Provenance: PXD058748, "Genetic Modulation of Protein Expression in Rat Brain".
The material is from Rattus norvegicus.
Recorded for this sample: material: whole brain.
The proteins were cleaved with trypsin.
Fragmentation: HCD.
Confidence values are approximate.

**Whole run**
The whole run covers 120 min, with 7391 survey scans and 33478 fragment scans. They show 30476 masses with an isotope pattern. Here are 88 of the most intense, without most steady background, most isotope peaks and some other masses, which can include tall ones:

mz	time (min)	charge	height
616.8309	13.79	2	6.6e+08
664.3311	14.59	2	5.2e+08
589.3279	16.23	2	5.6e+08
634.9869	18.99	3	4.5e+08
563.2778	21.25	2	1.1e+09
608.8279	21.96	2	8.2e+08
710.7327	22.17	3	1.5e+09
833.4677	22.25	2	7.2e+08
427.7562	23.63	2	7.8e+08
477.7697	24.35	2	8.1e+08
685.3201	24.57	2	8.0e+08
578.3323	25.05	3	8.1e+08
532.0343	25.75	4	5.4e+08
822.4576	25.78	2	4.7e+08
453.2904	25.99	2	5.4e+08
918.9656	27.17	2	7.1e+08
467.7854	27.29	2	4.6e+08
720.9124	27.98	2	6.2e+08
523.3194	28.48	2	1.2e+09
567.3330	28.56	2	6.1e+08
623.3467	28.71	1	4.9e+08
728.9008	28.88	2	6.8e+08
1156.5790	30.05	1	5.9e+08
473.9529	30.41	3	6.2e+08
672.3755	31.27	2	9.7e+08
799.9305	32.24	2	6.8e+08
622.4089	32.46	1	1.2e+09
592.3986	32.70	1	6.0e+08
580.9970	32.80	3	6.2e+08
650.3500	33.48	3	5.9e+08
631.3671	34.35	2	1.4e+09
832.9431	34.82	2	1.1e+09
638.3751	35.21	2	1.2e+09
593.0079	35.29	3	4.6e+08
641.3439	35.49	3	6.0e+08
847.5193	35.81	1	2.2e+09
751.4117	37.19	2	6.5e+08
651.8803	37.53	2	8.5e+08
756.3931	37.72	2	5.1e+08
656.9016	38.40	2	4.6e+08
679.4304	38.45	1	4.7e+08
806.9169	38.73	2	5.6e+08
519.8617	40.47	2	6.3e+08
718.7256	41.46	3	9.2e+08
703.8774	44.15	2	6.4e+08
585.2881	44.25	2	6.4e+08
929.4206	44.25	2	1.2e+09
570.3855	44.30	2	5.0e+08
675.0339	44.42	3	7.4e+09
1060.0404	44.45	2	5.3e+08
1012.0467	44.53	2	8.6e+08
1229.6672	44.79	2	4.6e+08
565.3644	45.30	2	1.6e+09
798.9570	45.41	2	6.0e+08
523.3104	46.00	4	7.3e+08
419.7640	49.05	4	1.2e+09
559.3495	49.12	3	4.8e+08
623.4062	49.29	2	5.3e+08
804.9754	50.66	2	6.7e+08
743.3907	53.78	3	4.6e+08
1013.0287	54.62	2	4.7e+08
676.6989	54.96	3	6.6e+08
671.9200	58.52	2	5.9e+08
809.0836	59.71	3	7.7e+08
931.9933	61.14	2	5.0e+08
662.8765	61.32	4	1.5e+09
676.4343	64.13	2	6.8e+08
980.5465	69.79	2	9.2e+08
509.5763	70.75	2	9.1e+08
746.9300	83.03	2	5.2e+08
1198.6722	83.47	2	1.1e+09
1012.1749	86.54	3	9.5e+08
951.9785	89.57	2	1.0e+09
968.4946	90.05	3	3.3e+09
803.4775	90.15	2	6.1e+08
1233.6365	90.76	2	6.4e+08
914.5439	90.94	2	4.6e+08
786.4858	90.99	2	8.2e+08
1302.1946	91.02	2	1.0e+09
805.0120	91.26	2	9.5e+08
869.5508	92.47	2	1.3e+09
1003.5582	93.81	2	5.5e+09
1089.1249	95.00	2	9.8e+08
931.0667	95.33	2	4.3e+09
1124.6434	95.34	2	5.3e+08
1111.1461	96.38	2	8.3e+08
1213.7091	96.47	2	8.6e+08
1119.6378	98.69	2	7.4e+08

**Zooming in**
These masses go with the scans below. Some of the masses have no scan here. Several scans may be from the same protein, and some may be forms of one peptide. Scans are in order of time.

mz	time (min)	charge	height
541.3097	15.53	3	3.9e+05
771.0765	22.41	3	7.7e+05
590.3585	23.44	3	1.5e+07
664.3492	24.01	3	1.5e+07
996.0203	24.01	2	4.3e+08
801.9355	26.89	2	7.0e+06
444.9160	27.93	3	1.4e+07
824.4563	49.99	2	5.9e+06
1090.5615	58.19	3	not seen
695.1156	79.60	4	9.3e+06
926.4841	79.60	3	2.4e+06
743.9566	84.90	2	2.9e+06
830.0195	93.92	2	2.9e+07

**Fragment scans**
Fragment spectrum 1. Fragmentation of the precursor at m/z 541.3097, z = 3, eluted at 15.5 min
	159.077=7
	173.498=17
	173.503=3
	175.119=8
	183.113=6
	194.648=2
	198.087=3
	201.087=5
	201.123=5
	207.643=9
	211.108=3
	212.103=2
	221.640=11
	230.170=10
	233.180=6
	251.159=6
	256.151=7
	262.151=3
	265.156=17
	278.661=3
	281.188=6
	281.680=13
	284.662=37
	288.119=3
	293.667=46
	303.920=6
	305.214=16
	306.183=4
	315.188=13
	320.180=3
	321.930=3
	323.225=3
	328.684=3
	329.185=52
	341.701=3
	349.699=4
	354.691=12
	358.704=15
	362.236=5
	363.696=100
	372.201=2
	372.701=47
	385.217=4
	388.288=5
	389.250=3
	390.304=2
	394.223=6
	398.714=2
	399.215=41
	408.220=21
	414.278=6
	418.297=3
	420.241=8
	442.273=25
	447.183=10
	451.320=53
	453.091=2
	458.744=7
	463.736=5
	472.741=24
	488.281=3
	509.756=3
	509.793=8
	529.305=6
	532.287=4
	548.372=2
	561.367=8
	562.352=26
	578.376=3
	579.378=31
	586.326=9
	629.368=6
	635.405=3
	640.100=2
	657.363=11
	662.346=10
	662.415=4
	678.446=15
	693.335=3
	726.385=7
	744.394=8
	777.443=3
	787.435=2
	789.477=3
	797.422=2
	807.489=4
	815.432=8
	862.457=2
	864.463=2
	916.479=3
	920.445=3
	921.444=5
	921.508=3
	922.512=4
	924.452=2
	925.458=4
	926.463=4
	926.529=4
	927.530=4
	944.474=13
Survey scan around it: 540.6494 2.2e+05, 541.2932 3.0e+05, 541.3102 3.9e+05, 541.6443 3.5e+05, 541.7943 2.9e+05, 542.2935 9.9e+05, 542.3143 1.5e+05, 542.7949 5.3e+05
Suggested sequence: (tmtpro)-HSGASAEVQK(tmtpro) (99%)
Ions assigned:
b(5)-H2O²⁺	363.696
y(1)	451.320
b(4)²⁺	329.185
b(5)²⁺	372.701
b(3)²⁺	293.667
b(6)-H2O²⁺	399.215
b(3)-H2O²⁺	284.662
y(2)	579.378
y(2)-NH3	562.352
b(1)	442.273
b(7)²⁺	472.741
b(6)²⁺	408.220
b(2)²⁺	265.156
cleaved tag	305.214
y(3)	678.446
y(2)-NH3²⁺	281.680
b(7)	944.474
b(1)²⁺	221.640
b(4)	657.363
b(3)	586.326
y(7)-H2O²⁺	509.793
y(2)-H2O	561.367
b(6)	815.432
b(5)	744.394
b(2)-H2O²⁺	256.151
internal AS	159.077
b(5)-H2O	726.385
b(2)	529.305
a(1)	414.278
a(4)	629.368
y(9)³⁺	394.223
b(7)-H2O²⁺	463.736
internal AE	201.087
b(7)-H2O	926.463
y(4)	807.489
internal SAE	288.119
y(4)-H2O	789.477
a(7)	916.479
b(4)-H2O²⁺	320.180
a(6)	787.435
b(6)-H2O	797.422

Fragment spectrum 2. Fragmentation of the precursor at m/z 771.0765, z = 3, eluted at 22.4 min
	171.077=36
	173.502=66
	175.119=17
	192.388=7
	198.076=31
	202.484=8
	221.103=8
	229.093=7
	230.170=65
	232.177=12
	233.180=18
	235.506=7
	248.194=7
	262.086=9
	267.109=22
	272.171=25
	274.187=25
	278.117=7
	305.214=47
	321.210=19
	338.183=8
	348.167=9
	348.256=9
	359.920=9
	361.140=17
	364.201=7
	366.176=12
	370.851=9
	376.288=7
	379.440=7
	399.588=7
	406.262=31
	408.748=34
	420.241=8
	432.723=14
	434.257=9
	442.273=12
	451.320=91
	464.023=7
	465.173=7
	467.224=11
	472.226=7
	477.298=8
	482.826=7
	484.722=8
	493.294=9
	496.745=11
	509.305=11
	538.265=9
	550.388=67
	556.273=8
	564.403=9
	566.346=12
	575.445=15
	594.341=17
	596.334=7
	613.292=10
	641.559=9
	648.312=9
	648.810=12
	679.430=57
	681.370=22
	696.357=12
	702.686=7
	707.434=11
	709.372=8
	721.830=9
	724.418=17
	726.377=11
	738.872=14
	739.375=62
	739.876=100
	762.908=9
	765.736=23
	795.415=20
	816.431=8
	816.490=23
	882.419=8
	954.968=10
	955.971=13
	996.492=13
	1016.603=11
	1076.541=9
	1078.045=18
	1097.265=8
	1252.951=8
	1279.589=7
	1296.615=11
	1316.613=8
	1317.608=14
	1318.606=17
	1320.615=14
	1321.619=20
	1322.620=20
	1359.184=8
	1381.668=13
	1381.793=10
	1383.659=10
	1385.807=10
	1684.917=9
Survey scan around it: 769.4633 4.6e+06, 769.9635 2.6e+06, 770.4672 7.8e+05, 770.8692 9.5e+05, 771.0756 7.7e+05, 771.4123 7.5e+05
Suggested sequence: (tmtpro)-TSTSNSNNNASLHEVK(tmtpro) (99%)
Ions assigned:
y(1)	451.320
y(2)	550.388
y(3)	679.430
cleaved tag	305.214
y(4)²⁺	408.748
b(1)	406.262
y(4)	816.490
b(4)	681.370
b(5)	795.415
b(3)	594.341
b(7)	996.492
a(3)	566.346
internal HEV	366.176
y(6)	1016.603
internal SLHE	467.224
internal HEV-H2O	348.167
b(2)	493.294
internal SLH	338.183

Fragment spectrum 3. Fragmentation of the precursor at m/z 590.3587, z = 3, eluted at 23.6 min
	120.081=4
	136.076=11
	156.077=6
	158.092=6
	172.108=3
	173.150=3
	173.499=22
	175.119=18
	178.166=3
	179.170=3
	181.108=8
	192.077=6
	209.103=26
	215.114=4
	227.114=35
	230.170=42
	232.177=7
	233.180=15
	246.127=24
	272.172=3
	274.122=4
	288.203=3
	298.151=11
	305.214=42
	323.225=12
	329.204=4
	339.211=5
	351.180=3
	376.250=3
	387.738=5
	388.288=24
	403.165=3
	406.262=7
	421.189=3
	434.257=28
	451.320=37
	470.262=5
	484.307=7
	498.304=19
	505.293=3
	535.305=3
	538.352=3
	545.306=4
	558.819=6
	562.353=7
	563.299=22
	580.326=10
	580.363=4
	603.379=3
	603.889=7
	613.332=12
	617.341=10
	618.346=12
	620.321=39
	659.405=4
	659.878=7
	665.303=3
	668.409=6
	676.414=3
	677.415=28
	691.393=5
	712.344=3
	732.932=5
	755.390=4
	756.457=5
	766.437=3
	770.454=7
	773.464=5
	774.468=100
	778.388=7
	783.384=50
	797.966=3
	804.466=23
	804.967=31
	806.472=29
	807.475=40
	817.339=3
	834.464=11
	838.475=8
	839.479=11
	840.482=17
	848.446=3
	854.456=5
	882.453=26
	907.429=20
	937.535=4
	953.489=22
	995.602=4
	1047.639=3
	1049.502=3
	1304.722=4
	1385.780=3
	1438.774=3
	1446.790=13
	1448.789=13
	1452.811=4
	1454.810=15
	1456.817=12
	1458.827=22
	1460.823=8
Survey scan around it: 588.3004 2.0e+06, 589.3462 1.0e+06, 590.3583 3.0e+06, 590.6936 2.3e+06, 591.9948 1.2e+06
Suggested sequence: (tmtpro)-EEK(tmtpro)PPEK(tmtpro) (99%)
Ions assigned:
y(4)	774.468
cleaved tag	305.214
y(1)	451.320
b(1)	434.257
y(3)	677.415
b(2)	563.299
b(3)²⁺	498.304
y(5)²⁺	603.889
y(2)-H2O	562.353
a(1)	406.262
b(6)²⁺	659.878
y(6)²⁺	668.409
y(4)-H2O	756.457
y(4)²⁺	387.738
y(3)²⁺	339.211
b(3)	995.602
y(3)-H2O	659.405
y(2)	580.363
a(2)	535.305

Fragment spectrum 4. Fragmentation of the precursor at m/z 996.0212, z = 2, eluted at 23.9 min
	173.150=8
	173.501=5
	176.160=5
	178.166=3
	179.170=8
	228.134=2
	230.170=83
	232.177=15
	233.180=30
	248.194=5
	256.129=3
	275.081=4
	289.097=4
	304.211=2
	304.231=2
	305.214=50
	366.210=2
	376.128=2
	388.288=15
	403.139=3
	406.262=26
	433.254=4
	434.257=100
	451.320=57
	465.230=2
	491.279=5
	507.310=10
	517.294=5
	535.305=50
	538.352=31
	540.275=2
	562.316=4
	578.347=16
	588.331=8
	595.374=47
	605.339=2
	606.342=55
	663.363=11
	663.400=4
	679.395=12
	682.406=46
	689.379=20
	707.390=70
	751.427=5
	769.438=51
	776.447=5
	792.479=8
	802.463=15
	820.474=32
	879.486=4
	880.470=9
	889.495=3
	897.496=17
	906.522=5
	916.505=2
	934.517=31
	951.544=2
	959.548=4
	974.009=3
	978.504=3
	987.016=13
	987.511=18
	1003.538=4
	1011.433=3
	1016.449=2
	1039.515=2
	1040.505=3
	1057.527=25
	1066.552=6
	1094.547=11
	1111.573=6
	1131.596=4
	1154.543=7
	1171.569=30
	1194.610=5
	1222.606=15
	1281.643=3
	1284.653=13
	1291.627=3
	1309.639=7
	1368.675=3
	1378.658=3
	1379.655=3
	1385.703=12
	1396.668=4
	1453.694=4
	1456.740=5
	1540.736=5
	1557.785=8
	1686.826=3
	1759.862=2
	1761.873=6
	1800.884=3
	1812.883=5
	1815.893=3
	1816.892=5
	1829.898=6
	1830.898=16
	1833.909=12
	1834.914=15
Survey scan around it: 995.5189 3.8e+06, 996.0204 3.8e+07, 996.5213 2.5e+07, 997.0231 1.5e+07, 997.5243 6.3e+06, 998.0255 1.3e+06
Suggested sequence: (tmtpro)-ETATLNC(cam)QSSGSK(tmtpro) (90%)
Ions assigned:
b(1)	434.257
b(4)	707.390
y(1)	451.320
b(3)	606.342
y(5)	769.438
cleaved tag	305.214
b(2)	535.305
y(3)	595.374
y(4)	682.406
b(5)	820.474
y(2)	538.352
b(6)	934.517
y(8)	1171.569
a(1)	406.262
y(7)	1057.527
b(4)-H2O	689.379
prec-NH3²⁺	987.511
y(6)	897.496
a(3)	578.347
b(5)-H2O	802.463
b(8)	1222.606
y(9)	1284.653
prec-H2O²⁺	987.016
y(10)	1385.703
a(4)	679.395
b(7)	1094.547
a(2)	507.310
y(6)-NH3	880.470
y(12)	1557.785
b(3)-H2O	588.331
a(5)	792.479
b(9)	1309.639
y(8)-NH3	1154.543
a(7)	1066.552
y(11)	1456.740
y(5)-H2O	751.427
a(8)	1194.610
a(6)	906.522
b(12)	1540.736
b(2)-H2O	517.294
internal NC(cam)	275.081
b(11)	1453.694
y(6)-H2O	879.486
b(10)	1396.668
internal C(cam)Q	289.097
internal NC(cam)Q	403.139
b(9)-H2O	1291.627
y(7)-NH3	1040.505
b(10)-NH3	1379.655
b(10)-H2O	1378.658
y(10)-NH3	1368.675
a(9)	1281.643
b(6)-H2O	916.505
internal C(cam)QS	376.128
internal LN	228.134
y(7)-H2O	1039.515

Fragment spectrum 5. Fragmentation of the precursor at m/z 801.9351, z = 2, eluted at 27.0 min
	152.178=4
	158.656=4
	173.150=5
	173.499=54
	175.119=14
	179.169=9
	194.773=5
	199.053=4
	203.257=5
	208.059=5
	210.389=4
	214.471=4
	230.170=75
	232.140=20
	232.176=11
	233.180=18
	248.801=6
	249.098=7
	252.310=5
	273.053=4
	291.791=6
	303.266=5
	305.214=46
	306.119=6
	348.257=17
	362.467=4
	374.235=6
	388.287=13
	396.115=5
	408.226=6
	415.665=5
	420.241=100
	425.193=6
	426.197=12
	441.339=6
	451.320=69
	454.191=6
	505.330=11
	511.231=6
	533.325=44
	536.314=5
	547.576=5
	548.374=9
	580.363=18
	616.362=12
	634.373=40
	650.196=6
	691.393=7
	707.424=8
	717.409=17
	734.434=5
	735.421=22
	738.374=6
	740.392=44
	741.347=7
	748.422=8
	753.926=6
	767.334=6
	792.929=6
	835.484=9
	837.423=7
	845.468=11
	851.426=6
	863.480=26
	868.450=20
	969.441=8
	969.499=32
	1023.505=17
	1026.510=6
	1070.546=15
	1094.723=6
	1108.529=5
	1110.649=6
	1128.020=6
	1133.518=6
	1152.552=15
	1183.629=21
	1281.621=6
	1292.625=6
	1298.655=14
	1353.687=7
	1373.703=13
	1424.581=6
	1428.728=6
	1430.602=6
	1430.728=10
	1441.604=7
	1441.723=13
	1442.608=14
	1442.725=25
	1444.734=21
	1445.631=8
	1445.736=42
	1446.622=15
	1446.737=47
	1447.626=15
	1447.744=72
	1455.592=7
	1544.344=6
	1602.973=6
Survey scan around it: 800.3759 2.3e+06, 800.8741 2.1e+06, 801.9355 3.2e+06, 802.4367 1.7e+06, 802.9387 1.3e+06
Suggested sequence: (tmtpro)-DLTTQC(cam)EK(tmtpro) (99%)
Ions assigned:
b(1)	420.241
y(1)	451.320
cleaved tag	305.214
y(3)	740.392
b(2)	533.325
b(3)	634.373
y(5)	969.499
b(5)	863.480
b(4)	735.421
y(7)	1183.629
y(4)	868.450
y(2)	580.363
b(4)-H2O	717.409
b(6)	1023.505
y(6)	1070.546
b(7)	1152.552
b(3)-H2O	616.362
a(2)	505.330
b(5)-H2O	845.468
a(5)	835.484
a(4)	707.424
prec-H2O²⁺	792.929
y(4)-NH3	851.426

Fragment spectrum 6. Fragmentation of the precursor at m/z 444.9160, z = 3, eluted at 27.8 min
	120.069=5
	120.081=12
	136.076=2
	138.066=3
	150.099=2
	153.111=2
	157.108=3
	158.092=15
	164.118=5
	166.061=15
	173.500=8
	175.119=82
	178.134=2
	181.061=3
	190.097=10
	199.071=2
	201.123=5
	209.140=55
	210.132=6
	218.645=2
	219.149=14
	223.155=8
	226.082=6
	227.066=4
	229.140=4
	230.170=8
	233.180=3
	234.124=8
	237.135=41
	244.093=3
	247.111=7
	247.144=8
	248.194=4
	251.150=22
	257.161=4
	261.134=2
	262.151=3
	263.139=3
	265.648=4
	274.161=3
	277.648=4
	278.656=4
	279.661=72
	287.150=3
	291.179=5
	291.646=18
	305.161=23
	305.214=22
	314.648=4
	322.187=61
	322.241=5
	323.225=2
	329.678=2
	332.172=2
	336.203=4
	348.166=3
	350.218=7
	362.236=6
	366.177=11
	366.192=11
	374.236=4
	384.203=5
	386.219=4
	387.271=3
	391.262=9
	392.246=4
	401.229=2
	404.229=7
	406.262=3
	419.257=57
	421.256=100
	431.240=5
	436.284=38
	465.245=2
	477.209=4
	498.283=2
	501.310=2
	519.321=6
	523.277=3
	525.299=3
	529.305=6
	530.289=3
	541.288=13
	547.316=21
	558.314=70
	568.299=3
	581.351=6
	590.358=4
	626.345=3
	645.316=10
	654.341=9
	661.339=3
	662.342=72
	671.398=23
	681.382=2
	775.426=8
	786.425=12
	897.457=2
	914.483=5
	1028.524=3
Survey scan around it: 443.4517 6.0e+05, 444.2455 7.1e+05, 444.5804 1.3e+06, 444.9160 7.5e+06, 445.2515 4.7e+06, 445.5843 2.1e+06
Suggested sequence: (tmtpro)-NQDIHVFR (99%)
Ions assigned:
y(3)	421.256
y(1)	175.119
b(3)	662.342
y(4)²⁺	279.661
y(4)	558.314
y(2)	322.187
b(1)	419.257
internal HV-CO	209.140
internal HV	237.135
y(2)-NH3	305.161
y(5)	671.398
internal IH	251.150
cleaved tag	305.214
b(2)	547.316
y(1)-NH3	158.092
internal VF-CO	219.149
y(4)-NH3	541.288
immonium F	120.081
y(6)	786.425
internal DIH	366.177
b(3)-NH3	645.316
a(1)	391.262
internal VF	247.144
b(4)	775.426
internal IH-CO	223.155
internal IHV	350.218
y(3)-NH3	404.229
a(2)	519.321
b(2)-H2O	529.305
internal HVF	384.203
y(7)	914.483
y(5)²⁺	336.203
internal QD	244.093
y(1)-H2O	157.108
b(2)-NH3	530.289
internal DIHV	465.245
y(7)-NH3	897.457

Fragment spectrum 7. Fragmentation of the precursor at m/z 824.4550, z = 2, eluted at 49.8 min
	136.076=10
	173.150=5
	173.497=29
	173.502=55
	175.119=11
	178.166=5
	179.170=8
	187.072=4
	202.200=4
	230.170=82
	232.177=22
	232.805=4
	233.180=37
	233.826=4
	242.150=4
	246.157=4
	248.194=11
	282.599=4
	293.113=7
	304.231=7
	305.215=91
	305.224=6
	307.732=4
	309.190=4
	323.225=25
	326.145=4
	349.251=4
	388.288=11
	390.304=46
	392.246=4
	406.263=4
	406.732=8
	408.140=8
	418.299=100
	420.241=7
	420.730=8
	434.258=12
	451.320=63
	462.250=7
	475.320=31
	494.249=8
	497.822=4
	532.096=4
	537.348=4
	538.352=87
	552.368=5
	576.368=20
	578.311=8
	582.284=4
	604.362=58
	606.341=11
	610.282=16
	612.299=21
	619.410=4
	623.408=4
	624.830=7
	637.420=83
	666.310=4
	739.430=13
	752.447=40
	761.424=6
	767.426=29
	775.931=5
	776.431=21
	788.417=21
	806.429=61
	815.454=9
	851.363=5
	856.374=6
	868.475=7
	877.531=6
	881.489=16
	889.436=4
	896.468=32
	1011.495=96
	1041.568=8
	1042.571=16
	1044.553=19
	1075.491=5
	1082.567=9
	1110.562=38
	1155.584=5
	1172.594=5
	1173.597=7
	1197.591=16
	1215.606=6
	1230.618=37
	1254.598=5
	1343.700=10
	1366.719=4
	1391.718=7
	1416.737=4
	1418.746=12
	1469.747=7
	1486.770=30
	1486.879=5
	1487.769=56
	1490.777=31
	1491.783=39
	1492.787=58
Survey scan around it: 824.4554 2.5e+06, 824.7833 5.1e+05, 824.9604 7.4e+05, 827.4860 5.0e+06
Suggested sequence: (tmtpro)-LGEYEDVSK(tmtpro) (99%)
Ions assigned:
b(1)	418.299
b(6)	1011.495
cleaved tag	305.215
y(2)	538.352
y(3)	637.420
y(1)	451.320
b(3)	604.362
a(1)	390.304
y(4)	752.447
b(7)	1110.562
y(8)	1230.618
b(5)	896.468
b(2)	475.320
b(4)	767.426
a(3)	576.368
y(6)	1044.553
y(5)	881.489
b(8)	1197.591
a(4)	739.430
immonium Y	136.076
a(7)	1082.567
prec-H2O²⁺	815.454
internal YED	408.140
internal EY	293.113
a(5)	868.475
y(7)	1173.597
y(7)-H2O	1155.584
internal GE	187.072
y(3)-H2O	619.410

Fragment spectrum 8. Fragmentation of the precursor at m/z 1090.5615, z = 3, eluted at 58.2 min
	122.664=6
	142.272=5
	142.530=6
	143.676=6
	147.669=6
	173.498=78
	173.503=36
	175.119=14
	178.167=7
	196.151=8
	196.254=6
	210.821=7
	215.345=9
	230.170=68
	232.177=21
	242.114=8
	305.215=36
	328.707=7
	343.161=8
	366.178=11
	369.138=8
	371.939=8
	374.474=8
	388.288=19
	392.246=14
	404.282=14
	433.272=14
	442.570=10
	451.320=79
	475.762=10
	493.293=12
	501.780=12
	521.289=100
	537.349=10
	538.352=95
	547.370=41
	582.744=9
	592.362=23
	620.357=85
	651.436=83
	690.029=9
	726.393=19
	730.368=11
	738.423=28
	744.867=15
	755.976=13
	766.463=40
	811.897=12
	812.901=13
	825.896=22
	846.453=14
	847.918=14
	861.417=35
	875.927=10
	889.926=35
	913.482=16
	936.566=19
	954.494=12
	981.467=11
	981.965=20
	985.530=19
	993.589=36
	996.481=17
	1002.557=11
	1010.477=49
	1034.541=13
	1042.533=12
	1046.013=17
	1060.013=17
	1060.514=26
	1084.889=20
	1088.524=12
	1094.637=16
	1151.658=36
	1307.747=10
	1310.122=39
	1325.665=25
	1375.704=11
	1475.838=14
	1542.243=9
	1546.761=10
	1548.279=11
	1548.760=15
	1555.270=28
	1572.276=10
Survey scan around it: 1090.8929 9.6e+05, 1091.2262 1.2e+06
Suggested sequence: (tmtpro)-SEVPERPNNC(cam)YAGPSGVGTGGLDISK(tmtpro) (99%)
Ions assigned:
b(2)	521.289
y(2)	538.352
b(3)	620.357
y(3)	651.436
y(1)	451.320
b(16)²⁺	1010.477
y(4)	766.463
b(23)²⁺	1310.122
y(9)	1151.658
y(7)	993.589
cleaved tag	305.215
b(13)²⁺	889.926
b(12)²⁺	861.417
b(17)²⁺ isotope	1060.514
y(23)²⁺	1325.665
a(3)	592.362
b(11)²⁺	825.896
prec-NH3³⁺	1084.889
b(15)²⁺	981.965
y(6)	936.566
b(6)-NH3	985.530
b(17)²⁺	1060.013
y(8)	1094.637
b(1)	392.246
b(5)	846.453
b(6)²⁺	501.780
a(2)	493.293
b(18)²⁺	1088.524
b(6)	1002.557
y(11)	1307.747
internal GPS	242.114
internal GGLD	343.161

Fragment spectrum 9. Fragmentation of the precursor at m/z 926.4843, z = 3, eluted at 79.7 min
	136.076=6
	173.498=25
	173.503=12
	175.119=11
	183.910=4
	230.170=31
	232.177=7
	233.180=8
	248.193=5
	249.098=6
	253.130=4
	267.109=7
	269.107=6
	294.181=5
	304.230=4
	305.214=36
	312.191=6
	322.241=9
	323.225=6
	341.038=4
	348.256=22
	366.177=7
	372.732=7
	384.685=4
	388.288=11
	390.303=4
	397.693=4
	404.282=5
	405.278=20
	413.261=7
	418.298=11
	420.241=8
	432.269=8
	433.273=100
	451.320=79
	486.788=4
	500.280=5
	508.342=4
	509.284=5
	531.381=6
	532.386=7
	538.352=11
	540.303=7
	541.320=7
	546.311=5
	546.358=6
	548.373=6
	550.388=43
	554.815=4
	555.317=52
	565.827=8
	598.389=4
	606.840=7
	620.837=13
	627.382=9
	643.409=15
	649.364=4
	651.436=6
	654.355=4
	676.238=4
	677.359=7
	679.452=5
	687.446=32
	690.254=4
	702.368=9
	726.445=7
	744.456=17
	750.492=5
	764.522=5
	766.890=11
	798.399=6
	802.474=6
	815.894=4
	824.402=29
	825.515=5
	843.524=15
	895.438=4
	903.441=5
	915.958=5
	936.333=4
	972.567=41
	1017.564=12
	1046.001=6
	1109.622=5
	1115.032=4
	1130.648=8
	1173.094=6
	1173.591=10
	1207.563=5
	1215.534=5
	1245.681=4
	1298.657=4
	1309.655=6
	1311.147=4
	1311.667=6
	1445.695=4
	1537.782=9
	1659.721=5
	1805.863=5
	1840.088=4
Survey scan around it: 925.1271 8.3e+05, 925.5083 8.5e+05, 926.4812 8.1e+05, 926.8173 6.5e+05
Suggested sequence: (tmtpro)-QPLTVEHMYEDISQDHVK(tmtpro) (99%)
Ions assigned:
b(1)	433.273
y(1)	451.320
b(7)²⁺	555.317
y(2)	550.388
b(6)	972.567
cleaved tag	305.214
y(3)	687.446
b(11)²⁺	824.402
a(1)	405.278
b(4)	744.456
b(3)	643.409
b(5)	843.524
b(8)²⁺	620.837
y(6)	1017.564
b(10)²⁺	766.890
y(17)²⁺ isotope	1173.591
y(10)	1537.782
b(9)²⁺	702.368
y(7)²⁺	565.827
y(7)	1130.648
b(4)-H2O	726.445
internal PLTVE	540.303
internal VEH	366.177
internal EH	267.109
internal PLTVEH	677.359
internal PLT	312.191
internal HM	269.107
b(15)²⁺	1046.001
y(4)	802.474
immonium Y	136.076
internal EH-H2O	249.098
y(17)²⁺	1173.094
internal PLT-H2O	294.181
b(7)-H2O²⁺	546.311
y(12)	1805.863
b(5)-H2O	825.515
y(12)²⁺	903.441
y(6)-H2O²⁺	500.280
b(7)	1109.622
y(6)²⁺	509.284
b(11)-NH3²⁺	815.894
y(8)	1245.681

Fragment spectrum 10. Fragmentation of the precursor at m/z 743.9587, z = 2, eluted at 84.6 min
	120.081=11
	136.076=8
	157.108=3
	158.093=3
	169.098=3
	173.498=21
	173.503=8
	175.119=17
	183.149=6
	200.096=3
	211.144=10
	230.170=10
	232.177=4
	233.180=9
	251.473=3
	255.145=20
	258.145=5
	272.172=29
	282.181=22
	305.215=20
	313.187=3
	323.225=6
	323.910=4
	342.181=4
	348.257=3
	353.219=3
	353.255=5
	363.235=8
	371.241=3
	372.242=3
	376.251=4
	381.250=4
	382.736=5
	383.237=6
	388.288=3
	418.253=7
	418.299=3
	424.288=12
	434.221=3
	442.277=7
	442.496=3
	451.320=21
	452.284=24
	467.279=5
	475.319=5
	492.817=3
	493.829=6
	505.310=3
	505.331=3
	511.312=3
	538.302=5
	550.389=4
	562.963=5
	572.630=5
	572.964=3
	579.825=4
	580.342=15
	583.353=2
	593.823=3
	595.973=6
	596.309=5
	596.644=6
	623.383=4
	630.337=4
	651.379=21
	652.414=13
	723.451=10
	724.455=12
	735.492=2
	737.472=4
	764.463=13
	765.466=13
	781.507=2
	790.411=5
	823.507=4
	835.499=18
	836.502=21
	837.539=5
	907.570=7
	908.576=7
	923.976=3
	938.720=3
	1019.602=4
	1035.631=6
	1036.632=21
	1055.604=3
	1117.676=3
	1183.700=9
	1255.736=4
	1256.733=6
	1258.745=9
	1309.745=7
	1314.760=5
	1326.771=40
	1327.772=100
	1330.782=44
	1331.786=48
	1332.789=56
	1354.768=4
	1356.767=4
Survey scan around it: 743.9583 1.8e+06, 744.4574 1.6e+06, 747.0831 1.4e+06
Suggested sequence: (tmtpro)-FQAIAPLAVPR (99%)
Ions assigned:
y(2)	272.172
b(1)	452.284
internal IAP	282.181
b(3)	651.379
cleaved tag	305.215
y(2)-NH3	255.145
b(5)	835.499
y(1)	175.119
b(2)	580.342
b(4)	764.463
y(6)	652.414
a(1)	424.288
immonium F	120.081
y(7)	723.451
y(4)	442.277
y(9) isotope	908.576
y(9)	907.570
y(10)	1035.631
internal PLAV	381.250
a(3)	623.383
y(1)-NH3	158.093
internal QAI	313.187
internal AIAP	353.219
y(3)	371.241
y(1)-H2O	157.108

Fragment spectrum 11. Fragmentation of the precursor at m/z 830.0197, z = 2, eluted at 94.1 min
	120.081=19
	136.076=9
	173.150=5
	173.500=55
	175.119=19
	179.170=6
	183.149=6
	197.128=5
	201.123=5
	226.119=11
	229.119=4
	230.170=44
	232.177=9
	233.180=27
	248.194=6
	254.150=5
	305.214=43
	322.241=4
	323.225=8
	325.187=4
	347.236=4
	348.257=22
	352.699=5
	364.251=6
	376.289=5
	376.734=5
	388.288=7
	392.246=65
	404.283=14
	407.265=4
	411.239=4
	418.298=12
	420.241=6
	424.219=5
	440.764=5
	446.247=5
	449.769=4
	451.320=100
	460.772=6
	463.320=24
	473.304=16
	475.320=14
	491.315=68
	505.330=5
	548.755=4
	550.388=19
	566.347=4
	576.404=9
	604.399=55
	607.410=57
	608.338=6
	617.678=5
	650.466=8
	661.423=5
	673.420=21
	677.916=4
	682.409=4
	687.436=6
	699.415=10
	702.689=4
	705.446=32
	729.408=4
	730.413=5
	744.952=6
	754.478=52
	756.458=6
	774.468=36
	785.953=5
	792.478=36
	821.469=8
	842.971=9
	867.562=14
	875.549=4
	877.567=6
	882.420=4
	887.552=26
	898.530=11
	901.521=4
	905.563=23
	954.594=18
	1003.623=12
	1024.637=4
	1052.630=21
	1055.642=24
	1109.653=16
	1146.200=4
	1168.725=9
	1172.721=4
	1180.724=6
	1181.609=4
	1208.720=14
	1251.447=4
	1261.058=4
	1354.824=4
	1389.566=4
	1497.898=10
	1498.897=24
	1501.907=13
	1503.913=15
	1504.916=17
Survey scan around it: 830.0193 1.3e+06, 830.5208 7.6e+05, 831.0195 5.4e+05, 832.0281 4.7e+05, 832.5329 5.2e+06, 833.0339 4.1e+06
Suggested sequence: (tmtpro)-SVITSIFGVK(tmtpro) (99%)
Ions assigned:
y(1)	451.320
b(2)	491.315
b(1)	392.246
y(3)	607.410
b(3)	604.399
y(4)	754.478
cleaved tag	305.214
b(5)	792.478
b(5)-H2O	774.468
b(4)	705.446
b(6)-H2O	887.552
y(7)	1055.642
a(2)	463.320
b(6)	905.563
b(7)	1052.630
y(2)	550.388
immonium F	120.081
y(6)	954.594
b(2)-H2O	473.304
b(8)	1109.653
y(5)	867.562
b(9)	1208.720
y(8)	1168.725
a(3)	576.404
a(6)	877.567
a(9)	1180.724
a(1)	364.251
b(4)-H2O	687.436
internal SI	201.123
a(7)	1024.637

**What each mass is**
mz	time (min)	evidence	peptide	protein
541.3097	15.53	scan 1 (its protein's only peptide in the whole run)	(tmtpro)-HSGASAEVQK(tmtpro)	Dnajc7 (rests on one peptide)
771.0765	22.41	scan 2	(tmtpro)-TSTSNSNNNASLHEVK(tmtpro)	Ccdc88a
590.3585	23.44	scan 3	(tmtpro)-EEK(tmtpro)PPEK(tmtpro)	Prrc2c
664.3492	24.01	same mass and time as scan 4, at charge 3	(tmtpro)-ETATLNC(cam)QSSGSK(tmtpro)	-
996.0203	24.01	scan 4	(tmtpro)-ETATLNC(cam)QSSGSK(tmtpro)	-
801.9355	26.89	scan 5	(tmtpro)-DLTTQC(cam)EK(tmtpro)	Yjefn3
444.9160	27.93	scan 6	(tmtpro)-NQDIHVFR	Atp9a
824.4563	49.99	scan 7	(tmtpro)-LGEYEDVSK(tmtpro)	Tbcb
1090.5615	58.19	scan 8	(tmtpro)-SEVPERPNNC(cam)YAGPSGVGTGGLDISK(tmtpro)	Prrt3
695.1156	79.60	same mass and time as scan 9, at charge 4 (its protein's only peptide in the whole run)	(tmtpro)-QPLTVEHMYEDISQDHVK(tmtpro)	Atg3 (rests on one peptide)
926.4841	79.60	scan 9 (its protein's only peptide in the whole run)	(tmtpro)-QPLTVEHMYEDISQDHVK(tmtpro)	Atg3 (rests on one peptide)
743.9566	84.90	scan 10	(tmtpro)-FQAIAPLAVPR	Pitpnm1
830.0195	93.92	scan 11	(tmtpro)-SVITSIFGVK(tmtpro)	Iars1